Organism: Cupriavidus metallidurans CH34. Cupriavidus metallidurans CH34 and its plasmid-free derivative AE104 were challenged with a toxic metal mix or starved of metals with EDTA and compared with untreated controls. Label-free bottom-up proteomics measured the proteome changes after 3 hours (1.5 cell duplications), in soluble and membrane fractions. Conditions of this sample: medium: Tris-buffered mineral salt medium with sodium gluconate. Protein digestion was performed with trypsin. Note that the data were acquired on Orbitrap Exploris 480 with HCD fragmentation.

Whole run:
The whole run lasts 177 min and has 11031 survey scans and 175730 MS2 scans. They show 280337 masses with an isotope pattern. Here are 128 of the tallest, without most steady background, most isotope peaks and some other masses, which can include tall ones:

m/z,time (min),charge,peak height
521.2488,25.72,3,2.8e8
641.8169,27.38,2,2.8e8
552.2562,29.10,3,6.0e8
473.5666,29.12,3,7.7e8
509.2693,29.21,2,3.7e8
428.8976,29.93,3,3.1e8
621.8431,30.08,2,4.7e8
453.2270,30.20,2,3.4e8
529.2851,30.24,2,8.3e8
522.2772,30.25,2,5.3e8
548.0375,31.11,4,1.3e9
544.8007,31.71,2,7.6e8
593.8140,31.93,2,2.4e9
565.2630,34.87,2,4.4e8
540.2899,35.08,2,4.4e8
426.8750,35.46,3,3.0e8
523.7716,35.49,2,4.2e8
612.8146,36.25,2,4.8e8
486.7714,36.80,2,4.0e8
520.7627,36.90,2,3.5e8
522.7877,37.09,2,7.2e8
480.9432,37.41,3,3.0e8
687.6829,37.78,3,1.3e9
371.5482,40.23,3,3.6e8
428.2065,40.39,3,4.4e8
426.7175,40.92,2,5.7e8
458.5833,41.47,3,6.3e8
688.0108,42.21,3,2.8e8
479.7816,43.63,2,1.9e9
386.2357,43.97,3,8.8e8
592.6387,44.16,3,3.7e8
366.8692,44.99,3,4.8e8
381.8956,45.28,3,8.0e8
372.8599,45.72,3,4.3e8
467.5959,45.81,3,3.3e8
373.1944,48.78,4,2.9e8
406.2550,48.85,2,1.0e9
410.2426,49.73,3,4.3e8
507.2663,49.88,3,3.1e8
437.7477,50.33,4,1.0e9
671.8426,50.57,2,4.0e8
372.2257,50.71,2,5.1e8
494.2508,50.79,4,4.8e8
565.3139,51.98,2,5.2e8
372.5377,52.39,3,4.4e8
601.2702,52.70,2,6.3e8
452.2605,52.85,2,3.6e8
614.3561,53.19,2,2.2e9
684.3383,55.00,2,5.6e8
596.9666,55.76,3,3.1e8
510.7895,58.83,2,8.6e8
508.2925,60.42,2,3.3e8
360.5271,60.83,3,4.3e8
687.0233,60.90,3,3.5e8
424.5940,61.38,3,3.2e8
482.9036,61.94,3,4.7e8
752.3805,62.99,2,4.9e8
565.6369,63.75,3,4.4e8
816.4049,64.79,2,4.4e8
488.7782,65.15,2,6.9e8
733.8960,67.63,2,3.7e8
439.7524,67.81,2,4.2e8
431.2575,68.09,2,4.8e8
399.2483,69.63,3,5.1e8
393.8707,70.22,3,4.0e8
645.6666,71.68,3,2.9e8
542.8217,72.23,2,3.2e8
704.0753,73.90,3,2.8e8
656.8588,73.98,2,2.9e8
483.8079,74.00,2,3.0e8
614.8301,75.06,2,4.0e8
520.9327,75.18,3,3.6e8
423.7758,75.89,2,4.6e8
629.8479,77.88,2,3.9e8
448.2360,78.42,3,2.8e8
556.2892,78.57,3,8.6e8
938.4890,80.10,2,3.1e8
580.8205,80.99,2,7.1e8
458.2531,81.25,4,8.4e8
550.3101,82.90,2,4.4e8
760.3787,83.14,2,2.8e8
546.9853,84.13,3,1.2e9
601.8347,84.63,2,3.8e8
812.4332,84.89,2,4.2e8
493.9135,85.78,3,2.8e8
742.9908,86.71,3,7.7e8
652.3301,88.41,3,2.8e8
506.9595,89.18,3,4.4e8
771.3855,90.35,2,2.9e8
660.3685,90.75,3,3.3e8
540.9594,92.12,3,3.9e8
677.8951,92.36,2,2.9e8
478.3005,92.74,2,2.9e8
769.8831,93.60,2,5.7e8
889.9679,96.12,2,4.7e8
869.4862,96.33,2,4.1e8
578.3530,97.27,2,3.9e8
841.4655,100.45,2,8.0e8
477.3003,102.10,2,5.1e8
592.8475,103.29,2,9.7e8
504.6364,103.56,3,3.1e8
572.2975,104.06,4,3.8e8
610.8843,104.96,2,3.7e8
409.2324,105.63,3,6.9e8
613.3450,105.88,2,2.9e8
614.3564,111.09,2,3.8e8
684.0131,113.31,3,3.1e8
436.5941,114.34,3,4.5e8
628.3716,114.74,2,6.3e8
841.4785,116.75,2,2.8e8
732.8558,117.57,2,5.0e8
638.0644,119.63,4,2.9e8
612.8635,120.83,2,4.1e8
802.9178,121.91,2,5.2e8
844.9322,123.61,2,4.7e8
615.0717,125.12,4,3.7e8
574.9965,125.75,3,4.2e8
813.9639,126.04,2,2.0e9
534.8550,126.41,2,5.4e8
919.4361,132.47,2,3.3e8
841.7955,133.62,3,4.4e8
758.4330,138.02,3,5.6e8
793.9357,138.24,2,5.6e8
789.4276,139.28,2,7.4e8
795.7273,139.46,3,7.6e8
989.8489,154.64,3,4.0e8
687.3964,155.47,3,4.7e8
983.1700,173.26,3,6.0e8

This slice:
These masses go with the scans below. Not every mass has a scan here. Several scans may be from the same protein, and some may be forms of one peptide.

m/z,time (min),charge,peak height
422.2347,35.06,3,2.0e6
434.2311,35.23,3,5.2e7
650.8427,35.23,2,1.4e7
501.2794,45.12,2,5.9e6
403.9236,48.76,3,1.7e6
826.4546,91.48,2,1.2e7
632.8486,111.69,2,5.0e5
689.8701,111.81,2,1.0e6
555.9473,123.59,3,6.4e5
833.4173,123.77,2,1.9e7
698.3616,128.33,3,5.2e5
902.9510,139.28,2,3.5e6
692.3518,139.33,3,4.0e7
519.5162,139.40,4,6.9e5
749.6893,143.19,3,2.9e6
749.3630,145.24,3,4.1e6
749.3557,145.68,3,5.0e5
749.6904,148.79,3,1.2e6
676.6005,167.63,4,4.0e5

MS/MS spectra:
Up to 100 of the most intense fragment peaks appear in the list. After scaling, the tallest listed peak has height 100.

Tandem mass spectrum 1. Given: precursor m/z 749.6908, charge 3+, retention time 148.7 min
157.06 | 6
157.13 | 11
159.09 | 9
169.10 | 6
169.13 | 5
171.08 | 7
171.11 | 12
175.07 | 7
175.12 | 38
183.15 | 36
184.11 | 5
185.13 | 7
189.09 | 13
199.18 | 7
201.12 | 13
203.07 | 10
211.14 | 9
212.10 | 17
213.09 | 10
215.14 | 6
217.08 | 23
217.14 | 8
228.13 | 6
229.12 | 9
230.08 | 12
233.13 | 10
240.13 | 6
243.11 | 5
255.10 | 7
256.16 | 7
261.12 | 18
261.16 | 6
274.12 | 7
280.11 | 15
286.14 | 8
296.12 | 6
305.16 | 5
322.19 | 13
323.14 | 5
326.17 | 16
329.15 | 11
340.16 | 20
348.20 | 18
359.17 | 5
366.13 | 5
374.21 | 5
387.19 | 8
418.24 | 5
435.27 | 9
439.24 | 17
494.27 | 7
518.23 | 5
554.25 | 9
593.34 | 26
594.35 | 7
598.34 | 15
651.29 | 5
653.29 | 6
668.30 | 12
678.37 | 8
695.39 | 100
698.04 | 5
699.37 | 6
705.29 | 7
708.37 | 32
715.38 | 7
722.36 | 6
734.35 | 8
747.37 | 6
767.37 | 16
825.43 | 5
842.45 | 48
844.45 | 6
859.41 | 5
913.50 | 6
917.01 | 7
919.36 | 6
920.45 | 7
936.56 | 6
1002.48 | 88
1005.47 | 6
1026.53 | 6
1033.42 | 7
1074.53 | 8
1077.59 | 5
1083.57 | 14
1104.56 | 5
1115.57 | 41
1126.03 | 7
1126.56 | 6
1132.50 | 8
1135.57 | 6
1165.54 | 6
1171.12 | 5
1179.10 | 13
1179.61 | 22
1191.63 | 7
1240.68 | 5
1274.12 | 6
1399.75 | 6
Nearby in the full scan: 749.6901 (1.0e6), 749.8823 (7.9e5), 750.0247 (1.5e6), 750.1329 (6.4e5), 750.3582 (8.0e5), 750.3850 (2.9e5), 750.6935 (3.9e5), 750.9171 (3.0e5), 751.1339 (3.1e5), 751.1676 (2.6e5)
Peak annotations: y(1)+ +R (175.12), y(2)+ +F (322.19), y(3)+ +I (435.27), y(4)+ +Y (598.34), y(5)+ +P (695.39), y(5)++ (348.20), y(6)+ +F (842.45), y(7)+ +C[+57.0215] (1002.48), y(8)+ +L (1115.57), y(11)++ +N[+0.9840]NV (722.36), b(2)+ +SD (203.07), b(3)+ +Y (366.13), b(6)+ +PNQ (705.29), b(9)+ +VN[+0.9840]N (1033.42), b(10)+ +V (1132.50), y(2)-NH3+ (305.16), y(3)-NH3+ (418.24), y(5)-NH3+ (678.37), y(6)-NH3+ (825.43), a(2)+ (175.07), int VN[+0.9840]N (329.15), int PNQ (340.16), int PYI (374.21), int PNQVN[+0.9840]N (668.30)
Shortlist: {"SDYPNQVN[+0.9840]NVLC[+57.0215]FPYIFR": "tentative", "SDYPNQVNN[+0.9840]VLC[+57.0215]FPYIFR": "tentative"}

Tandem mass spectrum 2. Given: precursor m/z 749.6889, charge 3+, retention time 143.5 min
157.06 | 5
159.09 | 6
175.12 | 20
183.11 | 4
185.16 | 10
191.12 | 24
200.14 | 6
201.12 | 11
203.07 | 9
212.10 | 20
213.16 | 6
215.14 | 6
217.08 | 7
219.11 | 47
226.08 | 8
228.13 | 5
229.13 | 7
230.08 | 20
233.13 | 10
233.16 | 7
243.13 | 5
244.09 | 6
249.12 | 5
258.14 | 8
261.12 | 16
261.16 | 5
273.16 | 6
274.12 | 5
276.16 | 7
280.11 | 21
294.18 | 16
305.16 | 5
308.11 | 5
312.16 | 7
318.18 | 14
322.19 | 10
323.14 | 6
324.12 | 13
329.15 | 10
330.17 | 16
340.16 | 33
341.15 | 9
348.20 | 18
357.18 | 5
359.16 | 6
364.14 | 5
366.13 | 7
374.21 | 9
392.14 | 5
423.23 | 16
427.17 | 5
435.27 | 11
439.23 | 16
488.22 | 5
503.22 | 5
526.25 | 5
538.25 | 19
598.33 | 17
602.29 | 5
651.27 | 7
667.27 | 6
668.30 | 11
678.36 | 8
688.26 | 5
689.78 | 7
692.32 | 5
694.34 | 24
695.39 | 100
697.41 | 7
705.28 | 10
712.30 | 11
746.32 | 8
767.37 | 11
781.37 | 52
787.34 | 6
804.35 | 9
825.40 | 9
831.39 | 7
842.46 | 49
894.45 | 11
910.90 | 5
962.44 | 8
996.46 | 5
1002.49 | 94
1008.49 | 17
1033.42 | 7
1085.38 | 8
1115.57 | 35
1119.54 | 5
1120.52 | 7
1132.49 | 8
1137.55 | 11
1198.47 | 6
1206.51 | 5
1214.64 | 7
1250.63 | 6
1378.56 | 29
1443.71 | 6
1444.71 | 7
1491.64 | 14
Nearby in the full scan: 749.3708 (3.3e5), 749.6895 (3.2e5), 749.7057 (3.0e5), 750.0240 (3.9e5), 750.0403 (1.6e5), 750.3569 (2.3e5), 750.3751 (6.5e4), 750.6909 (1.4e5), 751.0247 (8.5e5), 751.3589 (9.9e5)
Peak annotations: y(1)+ +R (175.12), y(2)+ +F (322.19), y(3)+ +I (435.27), y(4)+ +Y (598.33), y(5)+ +P (695.39), y(5)++ (348.20), y(6)+ +F (842.46), y(7)+ +C[+57.0215] (1002.49), y(8)+ +L (1115.57), y(9)+ +V (1214.64), y(11)+ +N[+0.9840]N (1443.71), b(2)+ +SD (203.07), b(3)+ +Y (366.13), b(6)+ +PNQ (705.28), b(7)+ +V (804.35), b(9)+ +N[+0.9840]N (1033.42), b(10)+ +V (1132.49), y(2)-NH3+ (305.16), y(5)-NH3+ (678.36), b(6)-NH3+ (688.26), int VN[+0.9840]N (329.15), int PNQ (340.16), int PYI (374.21), int PNQV (439.23), int YPNQ (503.22), int PNQVN[+0.9840]N (668.30), y(11)+ M+1 (1444.71)
Shortlist: {"SDYPNQVN[+0.9840]NVLC[+57.0215]FPYIFR": "tentative", "SDYPNQVNN[+0.9840]VLC[+57.0215]FPYIFR": "tentative"}

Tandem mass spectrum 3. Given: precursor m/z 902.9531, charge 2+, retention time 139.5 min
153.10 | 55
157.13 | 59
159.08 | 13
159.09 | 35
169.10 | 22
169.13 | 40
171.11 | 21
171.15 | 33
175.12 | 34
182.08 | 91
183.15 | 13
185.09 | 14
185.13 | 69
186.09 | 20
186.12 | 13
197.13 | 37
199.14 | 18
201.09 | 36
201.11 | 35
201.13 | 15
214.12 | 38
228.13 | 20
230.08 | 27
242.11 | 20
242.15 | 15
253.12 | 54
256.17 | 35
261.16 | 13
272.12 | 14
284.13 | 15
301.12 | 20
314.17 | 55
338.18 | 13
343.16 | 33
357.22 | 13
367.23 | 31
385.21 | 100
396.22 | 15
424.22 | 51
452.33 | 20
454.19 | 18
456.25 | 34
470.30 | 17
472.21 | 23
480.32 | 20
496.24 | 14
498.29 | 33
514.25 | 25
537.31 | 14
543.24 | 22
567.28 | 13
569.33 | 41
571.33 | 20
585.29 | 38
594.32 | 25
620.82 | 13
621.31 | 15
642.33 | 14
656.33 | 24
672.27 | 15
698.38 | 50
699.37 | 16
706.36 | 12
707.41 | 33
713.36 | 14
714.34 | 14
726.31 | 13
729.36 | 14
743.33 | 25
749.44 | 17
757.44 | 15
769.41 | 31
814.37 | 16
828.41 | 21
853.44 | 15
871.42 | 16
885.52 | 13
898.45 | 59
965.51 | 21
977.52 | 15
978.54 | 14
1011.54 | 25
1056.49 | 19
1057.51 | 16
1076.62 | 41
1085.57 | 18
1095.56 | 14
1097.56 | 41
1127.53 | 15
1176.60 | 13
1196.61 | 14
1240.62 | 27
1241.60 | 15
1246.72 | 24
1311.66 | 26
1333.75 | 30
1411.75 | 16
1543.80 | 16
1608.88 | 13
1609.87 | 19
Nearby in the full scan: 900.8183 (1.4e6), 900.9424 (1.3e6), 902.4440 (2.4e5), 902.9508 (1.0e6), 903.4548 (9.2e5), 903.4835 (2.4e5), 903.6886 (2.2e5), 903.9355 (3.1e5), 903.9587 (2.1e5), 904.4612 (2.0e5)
Peak annotations: y(1)+ +Y (182.08), y(2)+ +A (253.12), b(2)+ +AI (185.13), b(3)+ +A (256.17), b(4)+ +E (385.21), b(5)+ +L (498.29), b(6)+ +A (569.33), b(7)+ +E (698.38), b(8)+ +A (769.41), b(9)+ +E (898.45), b(10)+ +L (1011.54), b(12)+ +ND (1240.62), b(13)+ +A (1311.66), a(2)+ (157.13), a(5)+ (470.30), int AAA (214.12), int AVA (242.15), int AEA (272.12), int NDA (301.12), int IAE (314.17), int LND (343.16)
Shortlist: {"AIAELAEAELNDAVAAAY": "firm"}

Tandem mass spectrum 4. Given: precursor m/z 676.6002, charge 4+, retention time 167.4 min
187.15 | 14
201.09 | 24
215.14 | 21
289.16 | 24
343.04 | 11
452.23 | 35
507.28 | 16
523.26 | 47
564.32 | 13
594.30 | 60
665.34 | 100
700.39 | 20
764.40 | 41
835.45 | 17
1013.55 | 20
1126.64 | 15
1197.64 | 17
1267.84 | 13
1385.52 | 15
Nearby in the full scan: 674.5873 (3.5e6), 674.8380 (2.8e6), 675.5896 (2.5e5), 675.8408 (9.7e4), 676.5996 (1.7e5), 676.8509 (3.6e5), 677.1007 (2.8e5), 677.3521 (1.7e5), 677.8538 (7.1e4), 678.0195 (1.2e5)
Peak annotations: y(3)+ +GGR (289.16), y(4)+ +Y (452.23), y(5)+ +A (523.26), y(6)+ +A (594.30), y(7)+ +A (665.34), y(8)+ +V (764.40), y(9)+ +A (835.45), b(6)+ (700.39), b(9)+ +IAE (1013.55), b(9)++ (507.28), b(10)+ +L (1126.64), int AE (201.09)
Shortlist: {"LAC[+57.0215]VK[+57.0215]AIAELAEAELNDAVAAAYGGR": "speculative", "[+57.0215]-LAC[+57.0215]VKAIAELAEAELNDAVAAAYGGR": "speculative"}

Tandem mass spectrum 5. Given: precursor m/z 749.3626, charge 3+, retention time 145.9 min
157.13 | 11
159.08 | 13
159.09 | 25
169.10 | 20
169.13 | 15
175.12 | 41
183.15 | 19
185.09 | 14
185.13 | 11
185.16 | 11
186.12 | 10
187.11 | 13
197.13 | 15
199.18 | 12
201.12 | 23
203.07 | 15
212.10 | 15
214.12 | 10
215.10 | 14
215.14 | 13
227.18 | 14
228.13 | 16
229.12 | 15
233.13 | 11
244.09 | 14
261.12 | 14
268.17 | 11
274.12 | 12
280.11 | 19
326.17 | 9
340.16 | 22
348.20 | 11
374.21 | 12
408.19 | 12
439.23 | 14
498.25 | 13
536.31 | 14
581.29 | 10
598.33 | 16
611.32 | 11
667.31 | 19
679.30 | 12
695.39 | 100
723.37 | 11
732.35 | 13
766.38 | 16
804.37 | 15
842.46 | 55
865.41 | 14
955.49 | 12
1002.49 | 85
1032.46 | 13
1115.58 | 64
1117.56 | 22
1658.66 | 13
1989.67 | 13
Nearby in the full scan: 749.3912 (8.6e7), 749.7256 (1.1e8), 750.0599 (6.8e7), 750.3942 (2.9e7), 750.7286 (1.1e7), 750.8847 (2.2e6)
Peak annotations: y(1)+ +R (175.12), y(4)+ +YIF (598.33), y(5)+ +P (695.39), y(5)++ (348.20), y(6)+ +F (842.46), y(7)+ +C[+57.0215] (1002.49), y(8)+ +L (1115.58), b(2)+ +SD (203.07), b(9)+ (1032.46), int PNQ (340.16), int PYI (374.21), int FPY (408.19), int PNQV (439.23)
Shortlist: {"SDYPNQVNNVLC[+57.0215]FPYIFR": "good"}

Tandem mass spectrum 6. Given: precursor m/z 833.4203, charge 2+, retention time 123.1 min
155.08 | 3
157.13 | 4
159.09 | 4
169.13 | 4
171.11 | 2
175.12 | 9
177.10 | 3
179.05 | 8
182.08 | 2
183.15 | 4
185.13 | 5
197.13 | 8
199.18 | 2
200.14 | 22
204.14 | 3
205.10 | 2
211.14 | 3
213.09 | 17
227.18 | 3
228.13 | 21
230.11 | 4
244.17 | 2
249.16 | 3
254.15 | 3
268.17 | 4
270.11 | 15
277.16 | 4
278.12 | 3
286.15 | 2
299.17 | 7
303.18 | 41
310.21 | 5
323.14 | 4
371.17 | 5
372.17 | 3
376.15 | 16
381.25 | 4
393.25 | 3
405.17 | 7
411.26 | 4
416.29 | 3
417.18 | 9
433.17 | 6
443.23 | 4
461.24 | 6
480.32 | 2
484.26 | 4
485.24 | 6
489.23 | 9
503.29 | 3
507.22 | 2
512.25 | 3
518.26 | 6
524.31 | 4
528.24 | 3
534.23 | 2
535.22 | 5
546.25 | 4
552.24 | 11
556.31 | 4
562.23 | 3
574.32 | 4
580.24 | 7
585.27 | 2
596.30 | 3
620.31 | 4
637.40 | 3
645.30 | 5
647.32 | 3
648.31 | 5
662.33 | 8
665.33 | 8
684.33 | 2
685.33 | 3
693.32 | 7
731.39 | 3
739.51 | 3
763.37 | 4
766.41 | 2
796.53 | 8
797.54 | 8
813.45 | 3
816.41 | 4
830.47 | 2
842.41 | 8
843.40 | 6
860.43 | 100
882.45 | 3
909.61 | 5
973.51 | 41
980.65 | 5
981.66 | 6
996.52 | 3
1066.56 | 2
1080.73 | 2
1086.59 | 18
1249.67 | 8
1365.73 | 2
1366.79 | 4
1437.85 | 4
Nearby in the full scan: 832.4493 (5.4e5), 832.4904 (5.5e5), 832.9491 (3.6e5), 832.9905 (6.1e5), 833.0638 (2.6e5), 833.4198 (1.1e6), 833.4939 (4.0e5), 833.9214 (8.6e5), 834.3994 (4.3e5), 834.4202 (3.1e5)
Peak annotations: y(1)+ +R (175.12), y(2)+ +Q (303.18), y(5)+ +PFD (662.33), y(6)+ +T (763.37), y(7)+ +P (860.43), y(8)+ +I (973.51), y(9)+ +I (1086.59), y(10)+ +Y (1249.67), b(2)+ +FG (205.10), b(4)+ +PD (417.18), b(5)+ +Y (580.24), b(6)+ +I (693.32), y(2)-NH3+ (286.15), y(5)-NH3+ (645.30), y(7)-H2O+ (842.41), y(7)-NH3+ (843.40), b(5)-H2O+ (562.23), a(2)+ (177.10), a(5)+ (552.24), a(6)+ (665.33), int GP (155.08), int IP-CO (183.15), int II-CO (199.18), int IP (211.14), int PD (213.09), int II (227.18), int YI-CO (249.16), int GPD (270.11), int YI (277.16), int PDY (376.15), int GPDY (433.17), int PTPF (443.23), int PDYI (489.23)
Shortlist: {"FGPDYIIPTPFDQR": "firm"}

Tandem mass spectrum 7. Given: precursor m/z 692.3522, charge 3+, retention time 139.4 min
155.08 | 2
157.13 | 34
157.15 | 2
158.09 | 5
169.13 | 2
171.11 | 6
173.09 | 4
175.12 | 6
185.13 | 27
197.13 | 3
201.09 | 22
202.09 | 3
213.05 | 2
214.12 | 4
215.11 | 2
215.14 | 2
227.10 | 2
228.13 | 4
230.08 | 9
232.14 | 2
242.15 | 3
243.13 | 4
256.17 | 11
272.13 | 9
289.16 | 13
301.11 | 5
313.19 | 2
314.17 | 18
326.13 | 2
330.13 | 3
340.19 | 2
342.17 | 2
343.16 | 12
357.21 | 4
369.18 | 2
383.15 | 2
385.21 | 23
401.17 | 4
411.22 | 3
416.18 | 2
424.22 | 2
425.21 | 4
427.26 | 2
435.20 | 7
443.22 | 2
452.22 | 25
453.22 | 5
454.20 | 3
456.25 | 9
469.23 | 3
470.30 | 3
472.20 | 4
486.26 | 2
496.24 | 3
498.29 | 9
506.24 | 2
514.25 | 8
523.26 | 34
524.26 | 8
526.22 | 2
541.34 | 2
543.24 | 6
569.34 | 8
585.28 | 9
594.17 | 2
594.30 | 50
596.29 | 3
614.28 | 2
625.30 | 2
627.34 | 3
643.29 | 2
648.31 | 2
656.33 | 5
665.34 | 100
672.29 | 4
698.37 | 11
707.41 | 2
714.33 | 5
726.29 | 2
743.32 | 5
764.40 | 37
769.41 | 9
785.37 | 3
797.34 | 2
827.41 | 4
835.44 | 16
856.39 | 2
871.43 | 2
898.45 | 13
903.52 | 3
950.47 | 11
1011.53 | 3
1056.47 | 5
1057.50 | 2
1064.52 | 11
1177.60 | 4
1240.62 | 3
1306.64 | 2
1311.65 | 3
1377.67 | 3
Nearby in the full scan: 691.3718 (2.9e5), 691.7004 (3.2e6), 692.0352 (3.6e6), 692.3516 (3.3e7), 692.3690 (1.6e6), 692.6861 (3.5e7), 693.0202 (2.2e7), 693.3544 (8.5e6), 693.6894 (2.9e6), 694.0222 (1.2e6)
Relative to scan 3, this peptide measures about 270.14 Da heavier. The peaks in common include scan 3's b(5)+, b(6)+, b(7)+, b(8)+, b(9)+, b(10)+, b(12)+ and b(13)+. Shifted by that mass: that scan's y(1)+ to 452.22 (y(4)+ here), y(2)+ to 523.26 (y(5)+ here).
Peak annotations: y(1)+ +R (175.12), y(2)+ +G (232.14), y(3)+ +G (289.16), y(4)+ +Y (452.22), y(5)+ +A (523.26), y(6)+ +A (594.30), y(7)+ +A (665.34), y(8)+ +V (764.40), y(9)+ +A (835.44), y(10)+ +D (950.47), y(11)+ +N (1064.52), y(12)+ +L (1177.60), y(13)+ +E (1306.64), y(14)+ +A (1377.67), b(2)+ +AI (185.13), b(3)+ +A (256.17), b(4)+ +E (385.21), b(5)+ +L (498.29), b(6)+ +A (569.34), b(7)+ +E (698.37), b(8)+ +A (769.41), b(9)+ +E (898.45), b(10)+ +L (1011.53), b(12)+ +ND (1240.62), b(13)+ +A (1311.65), y(1)-NH3+ (158.09), y(2)-NH3+ (215.11), y(4)-NH3+ (435.20), y(5)-NH3+ (506.24), y(7)-NH3+ (648.31), a(2)+ (157.13), a(4)+ (357.21), a(5)+ (470.30), a(6)+ (541.34), int AV (171.11), int AE-CO (173.09), int AE (201.09), int AAA (214.12), int EL-CO (215.14), int LN (228.13), int ND (230.08), int AVA (242.15), int EL (243.13), int NDA (301.11), int AVAA (313.19), int IAE (314.17), int EAE (330.13), int LND (343.16), int AEAE (401.17), int ELND (472.20)
Shortlist: {"AIAELAEAELNDAVAAAYGGR": "firm"}
Likely co-fragmented peptide: NSVDIVNELDAPVLGLYGGK, 3+, precursor 691.70. Ions: b(4)+ (416.18), y(4)+ (424.22), y(7)+ (707.41), y(9)+ (903.52)

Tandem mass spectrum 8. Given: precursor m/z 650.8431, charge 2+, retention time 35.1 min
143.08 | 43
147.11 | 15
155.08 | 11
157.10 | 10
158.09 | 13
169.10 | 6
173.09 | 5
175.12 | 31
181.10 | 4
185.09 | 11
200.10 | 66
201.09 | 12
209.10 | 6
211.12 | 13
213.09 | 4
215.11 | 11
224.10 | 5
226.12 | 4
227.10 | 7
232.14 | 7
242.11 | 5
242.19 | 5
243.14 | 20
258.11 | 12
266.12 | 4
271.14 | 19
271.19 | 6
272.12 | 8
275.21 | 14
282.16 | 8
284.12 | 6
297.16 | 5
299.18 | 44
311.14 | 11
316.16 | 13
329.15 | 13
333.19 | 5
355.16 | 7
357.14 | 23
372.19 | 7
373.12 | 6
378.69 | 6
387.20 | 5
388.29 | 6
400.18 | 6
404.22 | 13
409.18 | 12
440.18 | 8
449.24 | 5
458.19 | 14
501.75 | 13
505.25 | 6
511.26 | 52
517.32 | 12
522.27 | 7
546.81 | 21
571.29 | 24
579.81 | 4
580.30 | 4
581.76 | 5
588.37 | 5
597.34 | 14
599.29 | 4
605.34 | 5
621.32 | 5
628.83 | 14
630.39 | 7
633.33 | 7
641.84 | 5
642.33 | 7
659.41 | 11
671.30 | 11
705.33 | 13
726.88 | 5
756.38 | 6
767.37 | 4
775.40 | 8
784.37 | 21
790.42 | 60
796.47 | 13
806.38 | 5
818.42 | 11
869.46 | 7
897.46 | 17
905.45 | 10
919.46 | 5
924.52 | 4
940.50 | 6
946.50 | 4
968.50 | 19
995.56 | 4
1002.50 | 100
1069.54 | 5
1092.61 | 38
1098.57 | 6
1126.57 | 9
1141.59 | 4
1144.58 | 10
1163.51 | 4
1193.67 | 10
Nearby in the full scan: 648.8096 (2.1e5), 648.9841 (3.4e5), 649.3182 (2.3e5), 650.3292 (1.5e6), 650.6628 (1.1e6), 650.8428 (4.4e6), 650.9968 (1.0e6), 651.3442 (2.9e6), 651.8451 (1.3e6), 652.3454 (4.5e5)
Peak annotations: y(1)+ +R (175.12), y(2)+ +G (232.14), y(3)+ +T (333.19), y(4)+ +A (404.22), y(6)+ +II (630.39), y(7)+ +C[+57.0215] (790.42), y(8)+ +D (905.45), y(9)+ +P (1002.50), y(9)++ (501.75), y(10)++ +R (579.81), b(2)+ +AA (143.08), b(3)+ +R (299.18), b(5)+ +PD (511.26), b(6)+ +C[+57.0215] (671.30), b(7)+ +I (784.37), b(8)+ +I (897.46), b(8)++ (449.24), b(9)+ +A (968.50), b(10)+ +T (1069.54), b(11)+ +G (1126.57), y(1)-NH3+ (158.09), y(2)-NH3+ (215.11), y(3)-NH3+ (316.16), y(4)-NH3+ (387.20), y(10)-NH3+ (1141.59), y(10)-NH3++ (571.29), b(3)-NH3+ (282.16), a(3)+ (271.19), a(7)+ (756.38), a(8)+ (869.46), a(9)+ (940.50), a(11)+ (1098.57), prec-H2O++ (641.84), prec-NH3++ (642.33), int AT-H2O (155.08), int AT (173.09), int PD-CO (185.09), int PD (213.09), int PDC[+57.0215] (373.12), int PDC[+57.0215]II (599.29), y(10)++ M+1 (580.30)
Shortlist: {"AARPDC[+57.0215]IIATGR": "firm"}

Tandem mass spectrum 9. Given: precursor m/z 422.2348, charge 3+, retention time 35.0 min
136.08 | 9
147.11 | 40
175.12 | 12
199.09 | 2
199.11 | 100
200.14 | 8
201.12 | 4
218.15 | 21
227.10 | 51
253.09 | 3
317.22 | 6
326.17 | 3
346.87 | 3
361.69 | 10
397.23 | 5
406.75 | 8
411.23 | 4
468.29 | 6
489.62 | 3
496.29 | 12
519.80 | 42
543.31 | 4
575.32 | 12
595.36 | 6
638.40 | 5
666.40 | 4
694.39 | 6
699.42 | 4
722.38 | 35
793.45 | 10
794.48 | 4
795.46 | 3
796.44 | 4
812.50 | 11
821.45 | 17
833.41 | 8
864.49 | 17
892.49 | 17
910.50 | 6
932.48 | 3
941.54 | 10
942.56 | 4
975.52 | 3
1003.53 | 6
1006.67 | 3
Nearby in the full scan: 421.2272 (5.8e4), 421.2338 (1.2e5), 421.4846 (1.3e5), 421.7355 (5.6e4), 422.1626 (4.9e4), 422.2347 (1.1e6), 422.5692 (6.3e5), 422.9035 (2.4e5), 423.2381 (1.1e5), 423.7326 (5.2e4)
Peak annotations: y(1)+ +K (147.11), y(2)+ +A (218.15), y(3)+ +V (317.22), y(5)+ +PE (543.31), y(6)+ +R (699.42), y(7)+ +I (812.50), y(7)++ (406.75), y(8)+ +E (941.54), y(9)++ +P (519.80), y(9)+++ (346.87), b(2)+ +PE (227.10), b(6)+ (722.38), b(6)++ (361.69), y(2)-H2O+ (200.14), y(2)-NH3+ (201.12), y(10)-H2O++ (575.32), a(2)+ (199.11), int PEV (326.17), int PEIR (496.29)
Shortlist: {"PEPEIRPEVAK": "firm"}

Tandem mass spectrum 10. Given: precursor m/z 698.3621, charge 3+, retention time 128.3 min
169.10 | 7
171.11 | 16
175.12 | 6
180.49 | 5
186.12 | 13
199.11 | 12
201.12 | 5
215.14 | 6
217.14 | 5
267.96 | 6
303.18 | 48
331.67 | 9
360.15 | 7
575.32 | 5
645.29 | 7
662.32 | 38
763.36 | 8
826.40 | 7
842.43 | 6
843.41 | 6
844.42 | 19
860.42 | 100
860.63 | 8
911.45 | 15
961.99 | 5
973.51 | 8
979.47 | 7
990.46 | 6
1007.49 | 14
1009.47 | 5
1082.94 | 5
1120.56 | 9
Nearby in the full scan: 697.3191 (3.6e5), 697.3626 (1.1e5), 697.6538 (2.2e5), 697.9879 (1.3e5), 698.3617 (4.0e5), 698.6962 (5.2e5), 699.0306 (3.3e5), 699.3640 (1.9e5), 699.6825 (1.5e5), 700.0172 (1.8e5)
Peak annotations: y(1)+ +R (175.12), y(2)+ +Q (303.18), y(5)+ +PFD (662.32), y(5)++ (331.67), y(6)+ +T (763.36), y(7)+ +P (860.42), y(8)+ +I (973.51), b(4)+ (575.32), b(7)+ +GPD (844.42), b(8)+ +Y (1007.49), b(9)+ +I (1120.56), b(7)-H2O+ (826.40), b(8)-NH3+ (990.46), a(2)+ (215.14), int PT-CO (171.11), int PT (199.11), int PFD (360.15)
Shortlist: {"ELK[+57.0215]FGPDYIIPTPFDQR": "tentative", "[+57.0215]-ELKFGPDYIIPTPFDQR": "speculative"}

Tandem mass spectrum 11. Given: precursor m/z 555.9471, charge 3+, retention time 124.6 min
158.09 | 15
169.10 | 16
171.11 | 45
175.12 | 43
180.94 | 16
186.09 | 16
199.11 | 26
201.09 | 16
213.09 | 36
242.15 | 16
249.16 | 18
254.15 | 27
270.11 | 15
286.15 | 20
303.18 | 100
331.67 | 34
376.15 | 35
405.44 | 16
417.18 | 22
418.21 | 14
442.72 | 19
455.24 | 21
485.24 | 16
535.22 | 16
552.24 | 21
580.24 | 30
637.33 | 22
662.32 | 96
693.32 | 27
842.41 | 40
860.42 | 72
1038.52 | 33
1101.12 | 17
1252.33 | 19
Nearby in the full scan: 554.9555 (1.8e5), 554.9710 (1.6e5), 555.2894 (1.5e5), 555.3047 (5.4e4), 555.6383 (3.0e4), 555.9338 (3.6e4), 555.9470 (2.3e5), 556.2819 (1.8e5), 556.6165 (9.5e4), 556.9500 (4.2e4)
Same neutral mass as scan 6, at another charge, but 2 min later. Shared peaks include that scan's b(4)+, b(5)+, b(6)+, y(1)+, y(2)+, y(5)+ and y(7)+.
Peak annotations: y(1)+ +R (175.12), y(2)+ +Q (303.18), y(3)+ +D (418.21), y(5)+ +PF (662.32), y(5)++ (331.67), y(7)+ +PT (860.42), b(4)+ (417.18), b(5)+ +Y (580.24), b(6)+ +I (693.32), y(1)-NH3+ (158.09), y(2)-NH3+ (286.15), y(7)-H2O+ (842.41), int PT-CO (171.11), int PT (199.11), int PD (213.09), int GPD (270.11), int PDY (376.15)
Shortlist: {"FGPDYIIPTPFDQR": "firm"}

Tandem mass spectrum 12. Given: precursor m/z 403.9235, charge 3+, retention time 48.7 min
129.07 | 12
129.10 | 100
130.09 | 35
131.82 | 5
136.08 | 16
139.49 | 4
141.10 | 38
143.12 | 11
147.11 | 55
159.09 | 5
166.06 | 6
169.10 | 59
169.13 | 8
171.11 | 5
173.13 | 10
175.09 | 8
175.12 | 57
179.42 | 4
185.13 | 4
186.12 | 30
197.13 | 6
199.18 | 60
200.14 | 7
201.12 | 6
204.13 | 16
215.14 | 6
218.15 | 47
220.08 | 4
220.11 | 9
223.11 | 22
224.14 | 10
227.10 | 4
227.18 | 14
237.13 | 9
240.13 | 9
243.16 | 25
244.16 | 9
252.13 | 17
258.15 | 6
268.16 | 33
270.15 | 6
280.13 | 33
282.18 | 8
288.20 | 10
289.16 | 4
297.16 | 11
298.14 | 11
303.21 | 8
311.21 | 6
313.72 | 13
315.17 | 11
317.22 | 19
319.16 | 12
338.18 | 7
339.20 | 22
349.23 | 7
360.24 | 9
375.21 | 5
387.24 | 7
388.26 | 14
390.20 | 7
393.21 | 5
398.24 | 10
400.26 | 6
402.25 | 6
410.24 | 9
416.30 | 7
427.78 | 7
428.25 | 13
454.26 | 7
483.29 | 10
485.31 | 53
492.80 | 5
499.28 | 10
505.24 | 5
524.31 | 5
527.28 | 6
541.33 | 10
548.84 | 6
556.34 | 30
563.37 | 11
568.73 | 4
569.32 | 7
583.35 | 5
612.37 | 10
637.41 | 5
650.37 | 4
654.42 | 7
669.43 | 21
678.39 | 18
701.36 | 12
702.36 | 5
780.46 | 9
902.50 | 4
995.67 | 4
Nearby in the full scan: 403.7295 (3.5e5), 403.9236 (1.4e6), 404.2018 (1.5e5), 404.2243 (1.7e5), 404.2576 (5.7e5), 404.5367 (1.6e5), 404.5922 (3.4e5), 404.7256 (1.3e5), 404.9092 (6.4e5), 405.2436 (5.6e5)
Peak annotations: y(1)+ +K (147.11), y(2)+ +A (218.15), y(3)+ +V (317.22), y(4)+ +A (388.26), y(5)+ +P (485.31), y(5)++ (243.16), y(6)+ +A (556.34), y(7)+ +I (669.43), y(8)++ +K[+57.0215] (427.78), y(10)++ +IE (548.84), b(2)+ +LI (227.18), b(4)+ +EK[+57.0215] (541.33), b(5)+ +I (654.42), y(1)-H2O+ (129.10), y(1)-NH3+ (130.09), y(2)-H2O+ (200.14), y(2)-NH3+ (201.12), y(9)-H2O++ (483.29), b(4)-NH3+ (524.31), a(2)+ (199.18), int APA (240.13), int PAV (268.16), int IAP (282.18), int APAV (339.20), int IEK[+57.0215]-H2O (410.24), int IEK[+57.0215] (428.25), int EK[+57.0215]IA (499.28)
Shortlist: {"LIEK[+57.0215]IAPAVAK": "fair"}

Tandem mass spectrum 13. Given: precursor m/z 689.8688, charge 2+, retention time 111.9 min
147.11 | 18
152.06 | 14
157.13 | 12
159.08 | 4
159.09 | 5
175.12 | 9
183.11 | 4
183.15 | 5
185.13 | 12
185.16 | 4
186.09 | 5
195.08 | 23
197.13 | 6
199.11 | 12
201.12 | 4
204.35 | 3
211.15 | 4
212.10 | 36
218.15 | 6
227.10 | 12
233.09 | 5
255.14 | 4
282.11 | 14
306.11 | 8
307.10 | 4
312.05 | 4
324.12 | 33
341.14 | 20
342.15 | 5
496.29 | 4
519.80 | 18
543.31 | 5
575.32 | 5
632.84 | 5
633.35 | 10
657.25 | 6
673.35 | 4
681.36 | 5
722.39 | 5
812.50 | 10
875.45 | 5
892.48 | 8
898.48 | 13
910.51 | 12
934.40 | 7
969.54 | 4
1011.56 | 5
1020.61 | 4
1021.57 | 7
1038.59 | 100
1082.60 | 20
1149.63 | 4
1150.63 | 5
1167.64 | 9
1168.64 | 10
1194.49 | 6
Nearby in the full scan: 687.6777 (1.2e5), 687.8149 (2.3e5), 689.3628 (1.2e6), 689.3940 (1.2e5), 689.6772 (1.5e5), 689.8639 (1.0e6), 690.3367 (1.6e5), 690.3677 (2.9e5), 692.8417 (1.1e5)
Against scan 9, the neutral mass is about 114.04 Da heavier. Shared peaks include scan 9's y(1)+, y(2)+, y(5)+, y(7)+ and y(9)++. Shifted by that mass: that scan's b(2)+ to 341.14 (b(3)+ here).
Peak annotations: y(1)+ +K (147.11), y(2)+ +A (218.15), y(5)+ +PEV (543.31), y(7)+ +IR (812.50), y(9)+ +PE (1038.59), y(9)++ (519.80), y(10)+ +E (1167.64), y(11)++ +P (632.84), b(2)+ +NP (212.10), b(3)+ +E (341.14), y(2)-NH3+ (201.12), y(9)-NH3+ (1021.57), y(10)-H2O+ (1149.63), y(10)-H2O++ (575.32), b(2)-NH3+ (195.08), b(3)-NH3+ (324.12), prec-NH3++ (681.36), int PE-CO (199.11), int PE (227.10), int PEIR (496.29), int PEPEIR (722.39), y(10)-H2O+ M+1 (1150.63), y(10)+ M+1 (1168.64)
Shortlist: {"NPEPEIRPEVAK": "firm"}

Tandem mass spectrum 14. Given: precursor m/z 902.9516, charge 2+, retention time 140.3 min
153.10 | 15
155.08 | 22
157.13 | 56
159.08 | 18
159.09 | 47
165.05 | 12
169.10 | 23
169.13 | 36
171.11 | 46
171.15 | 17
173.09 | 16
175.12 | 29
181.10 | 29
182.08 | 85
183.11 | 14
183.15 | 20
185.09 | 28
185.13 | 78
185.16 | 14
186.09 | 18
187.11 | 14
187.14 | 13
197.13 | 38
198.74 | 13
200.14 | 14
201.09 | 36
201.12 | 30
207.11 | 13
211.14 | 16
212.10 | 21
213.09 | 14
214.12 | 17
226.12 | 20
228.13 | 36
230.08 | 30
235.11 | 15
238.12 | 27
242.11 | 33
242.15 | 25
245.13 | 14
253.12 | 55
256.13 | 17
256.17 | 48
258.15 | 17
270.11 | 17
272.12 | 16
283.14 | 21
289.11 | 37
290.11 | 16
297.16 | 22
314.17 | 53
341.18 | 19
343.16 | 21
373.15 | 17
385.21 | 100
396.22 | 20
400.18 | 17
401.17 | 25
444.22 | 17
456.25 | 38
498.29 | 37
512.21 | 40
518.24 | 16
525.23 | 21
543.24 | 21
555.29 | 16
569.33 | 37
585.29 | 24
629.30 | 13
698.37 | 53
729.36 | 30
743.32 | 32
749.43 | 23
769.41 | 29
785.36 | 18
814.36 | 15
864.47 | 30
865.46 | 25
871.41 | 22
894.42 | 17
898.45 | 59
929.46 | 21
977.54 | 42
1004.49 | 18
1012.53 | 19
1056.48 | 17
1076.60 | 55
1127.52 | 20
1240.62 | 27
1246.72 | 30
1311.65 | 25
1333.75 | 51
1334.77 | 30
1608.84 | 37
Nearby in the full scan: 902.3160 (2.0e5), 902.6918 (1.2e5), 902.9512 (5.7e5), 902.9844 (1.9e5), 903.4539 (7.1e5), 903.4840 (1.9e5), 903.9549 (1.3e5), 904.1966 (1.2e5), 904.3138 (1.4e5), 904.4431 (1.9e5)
Same precursor as scan 3. Shared peaks include scan 3's b(6)+, b(7)+, b(8)+, b(9)+, b(12)+, b(13)+, y(1)+ and y(2)+.
Peak annotations: y(1)+ +Y (182.08), y(2)+ +A (253.12), b(2)+ +AI (185.13), b(3)+ +A (256.17), b(4)+ +E (385.21), b(5)+ +L (498.29), b(6)+ +A (569.33), b(7)+ +E (698.37), b(8)+ +A (769.41), b(9)+ +E (898.45), b(12)+ +LND (1240.62), b(13)+ +A (1311.65), y(2)-H2O+ (235.11), a(2)+ (157.13), int AAA (214.12), int AVA (242.15), int AEA (272.12), int IAE (314.17), int LND (343.16), int NDAV (400.18)
Shortlist: {"AIAELAEAELNDAVAAAY": "firm"}

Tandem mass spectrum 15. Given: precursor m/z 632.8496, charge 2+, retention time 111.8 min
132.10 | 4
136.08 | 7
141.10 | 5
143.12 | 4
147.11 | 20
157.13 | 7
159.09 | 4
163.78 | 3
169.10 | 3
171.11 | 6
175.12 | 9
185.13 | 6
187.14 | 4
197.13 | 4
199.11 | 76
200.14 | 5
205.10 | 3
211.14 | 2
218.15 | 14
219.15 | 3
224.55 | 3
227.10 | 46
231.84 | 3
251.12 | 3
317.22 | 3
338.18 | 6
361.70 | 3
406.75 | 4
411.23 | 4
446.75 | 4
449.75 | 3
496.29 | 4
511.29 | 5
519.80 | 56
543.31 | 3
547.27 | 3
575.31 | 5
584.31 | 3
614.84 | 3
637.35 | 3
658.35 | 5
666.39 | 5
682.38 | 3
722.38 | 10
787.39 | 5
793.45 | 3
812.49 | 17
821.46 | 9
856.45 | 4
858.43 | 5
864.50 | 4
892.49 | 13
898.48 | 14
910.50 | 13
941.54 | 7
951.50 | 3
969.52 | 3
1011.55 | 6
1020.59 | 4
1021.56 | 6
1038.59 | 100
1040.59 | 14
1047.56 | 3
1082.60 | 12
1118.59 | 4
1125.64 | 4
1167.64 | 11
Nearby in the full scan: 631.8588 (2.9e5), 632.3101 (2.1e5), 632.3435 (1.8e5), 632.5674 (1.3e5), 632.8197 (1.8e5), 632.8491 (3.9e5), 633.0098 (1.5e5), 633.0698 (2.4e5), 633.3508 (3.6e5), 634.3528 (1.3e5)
Same neutral mass as scan 9, at another charge, but 77 min later. Recurring here: that scan's y(1)+, y(2)+, y(3)+, y(5)+, y(7)+, y(7)++, y(8)+ and y(9)++.
Peak annotations: y(1)+ +K (147.11), y(2)+ +A (218.15), y(3)+ +V (317.22), y(5)+ +PE (543.31), y(7)+ +IR (812.49), y(7)++ (406.75), y(8)+ +E (941.54), y(9)+ +P (1038.59), y(9)++ (519.80), y(10)+ +E (1167.64), y(10)++ (584.31), b(2)+ +PE (227.10), b(6)+ (722.38), b(6)++ (361.70), b(9)+ +PEV (1047.56), b(10)+ +A (1118.59), y(2)-H2O+ (200.14), y(6)-NH3+ (682.38), y(9)-H2O+ (1020.59), y(9)-NH3+ (1021.56), y(9)-NH3++ (511.29), y(10)-H2O++ (575.31), a(2)+ (199.11), int VA-CO (143.12), int VA (171.11), int PEIR (496.29)
Shortlist: {"PEPEIRPEVAK": "firm"}

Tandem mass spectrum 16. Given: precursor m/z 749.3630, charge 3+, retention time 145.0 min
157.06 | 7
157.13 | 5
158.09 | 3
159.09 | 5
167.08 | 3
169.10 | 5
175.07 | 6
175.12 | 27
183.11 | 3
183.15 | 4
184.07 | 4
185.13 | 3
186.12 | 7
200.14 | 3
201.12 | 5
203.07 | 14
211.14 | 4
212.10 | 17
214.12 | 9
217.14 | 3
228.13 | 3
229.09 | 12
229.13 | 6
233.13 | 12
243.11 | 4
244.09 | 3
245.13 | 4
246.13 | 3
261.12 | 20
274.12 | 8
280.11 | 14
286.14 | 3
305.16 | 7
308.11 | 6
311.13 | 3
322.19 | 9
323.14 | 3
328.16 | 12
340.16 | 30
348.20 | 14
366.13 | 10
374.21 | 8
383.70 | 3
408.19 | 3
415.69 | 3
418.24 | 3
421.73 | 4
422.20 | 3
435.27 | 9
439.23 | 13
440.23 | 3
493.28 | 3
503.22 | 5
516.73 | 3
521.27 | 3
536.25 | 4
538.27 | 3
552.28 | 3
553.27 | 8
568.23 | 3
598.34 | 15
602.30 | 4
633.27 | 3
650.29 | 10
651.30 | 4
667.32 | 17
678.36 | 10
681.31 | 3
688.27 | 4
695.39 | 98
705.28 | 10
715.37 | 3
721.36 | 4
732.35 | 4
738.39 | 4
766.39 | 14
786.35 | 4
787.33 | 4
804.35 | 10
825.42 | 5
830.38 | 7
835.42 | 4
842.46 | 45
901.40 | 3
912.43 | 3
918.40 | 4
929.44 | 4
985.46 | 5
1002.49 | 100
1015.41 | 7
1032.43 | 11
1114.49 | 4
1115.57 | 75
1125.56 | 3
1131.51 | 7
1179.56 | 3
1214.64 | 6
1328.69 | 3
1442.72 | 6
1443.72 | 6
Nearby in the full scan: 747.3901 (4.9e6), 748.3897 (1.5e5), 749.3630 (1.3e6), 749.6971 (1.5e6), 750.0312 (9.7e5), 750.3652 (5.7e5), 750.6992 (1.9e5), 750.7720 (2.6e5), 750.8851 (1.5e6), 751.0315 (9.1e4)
Same precursor as scan 5. The peaks in common include scan 5's b(9)+, y(1)+, y(4)+, y(5)+, y(5)++, y(6)+, y(7)+ and y(8)+.
Peak annotations: y(1)+ +R (175.12), y(2)+ +F (322.19), y(3)+ +I (435.27), y(4)+ +Y (598.34), y(5)+ +P (695.39), y(5)++ (348.20), y(6)+ +F (842.46), y(6)++ (421.73), y(7)+ +C[+57.0215] (1002.49), y(8)+ +L (1115.57), y(9)+ +V (1214.64), y(10)+ +N (1328.69), y(11)+ +N (1442.72), b(2)+ +SD (203.07), b(3)+ +Y (366.13), b(6)+ +PNQ (705.28), b(7)+ +V (804.35), b(9)+ +NN (1032.43), b(10)+ +V (1131.51), y(1)-NH3+ (158.09), y(2)-NH3+ (305.16), y(3)-NH3+ (418.24), y(5)-NH3+ (678.36), y(6)-NH3+ (825.42), y(7)-NH3+ (985.46), b(7)-NH3+ (787.33), b(9)-NH3+ (1015.41), b(10)-NH3+ (1114.49), a(2)+ (175.07), int VN-CO (186.12), int QV-CO (200.14), int PN (212.10), int VN (214.12), int FP-CO (217.14), int QV (228.13), int NN (229.09), int YP-CO (233.13), int NQ (243.11), int FP (245.13), int LC[+57.0215]-CO (246.13), int YP (261.12), int LC[+57.0215] (274.12), int C[+57.0215]F-CO (280.11), int C[+57.0215]F (308.11), int VNN (328.16), int PNQ (340.16), int PYI (374.21), int FPY (408.19), int PNQV (439.23), int YPNQ (503.22), int PNQVN (553.27), int PNQVNN (667.32), y(11)+ M+1 (1443.72)
Shortlist: {"SDYPNQVNNVLC[+57.0215]FPYIFR": "firm"}

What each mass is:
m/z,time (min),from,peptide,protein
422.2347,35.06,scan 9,PEPEIRPEVAK,maeB
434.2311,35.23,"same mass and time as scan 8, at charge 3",AARPDC[+57.0215]IIATGR,maeB
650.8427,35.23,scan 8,AARPDC[+57.0215]IIATGR,maeB
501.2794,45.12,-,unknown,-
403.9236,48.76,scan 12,LIEK[+57.0215]IAPAVAK (uncertain),"maeB, if the peptide is right"
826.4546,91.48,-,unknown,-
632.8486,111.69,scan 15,PEPEIRPEVAK,maeB
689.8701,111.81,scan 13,NPEPEIRPEVAK,maeB
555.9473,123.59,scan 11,FGPDYIIPTPFDQR,maeB
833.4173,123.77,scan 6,FGPDYIIPTPFDQR,maeB
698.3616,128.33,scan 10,ELK[+57.0215]FGPDYIIPTPFDQR (only a guess),"maeB, if the peptide is right"
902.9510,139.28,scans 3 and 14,AIAELAEAELNDAVAAAY,maeB
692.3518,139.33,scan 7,AIAELAEAELNDAVAAAYGGR,maeB
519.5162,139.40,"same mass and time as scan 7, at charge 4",AIAELAEAELNDAVAAAYGGR,maeB
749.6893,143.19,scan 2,SDYPNQVN[+0.9840]NVLC[+57.0215]FPYIFR (site uncertain),maeB
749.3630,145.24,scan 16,SDYPNQVNNVLC[+57.0215]FPYIFR,maeB
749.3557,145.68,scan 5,SDYPNQVNNVLC[+57.0215]FPYIFR,maeB
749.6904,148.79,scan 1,SDYPNQVN[+0.9840]NVLC[+57.0215]FPYIFR (site uncertain),maeB
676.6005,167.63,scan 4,LAC[+57.0215]VK[+57.0215]AIAELAEAELNDAVAAAYGGR (only a guess),"maeB, if the peptide is right"

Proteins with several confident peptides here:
- Scans 1, 2, 3, 5, 6, 7, 8, 9, 11, 13, 14, 15 and 16: 7 peptides of NADP-dependent fused malic enzyme oxidoreductase phosphotransacetylase (maeB, Q1LQ12). These scans cover residues 303-344, 365-385 and 389-402 of its 773 residues. Scans 4, 10 and 12 may belong here too.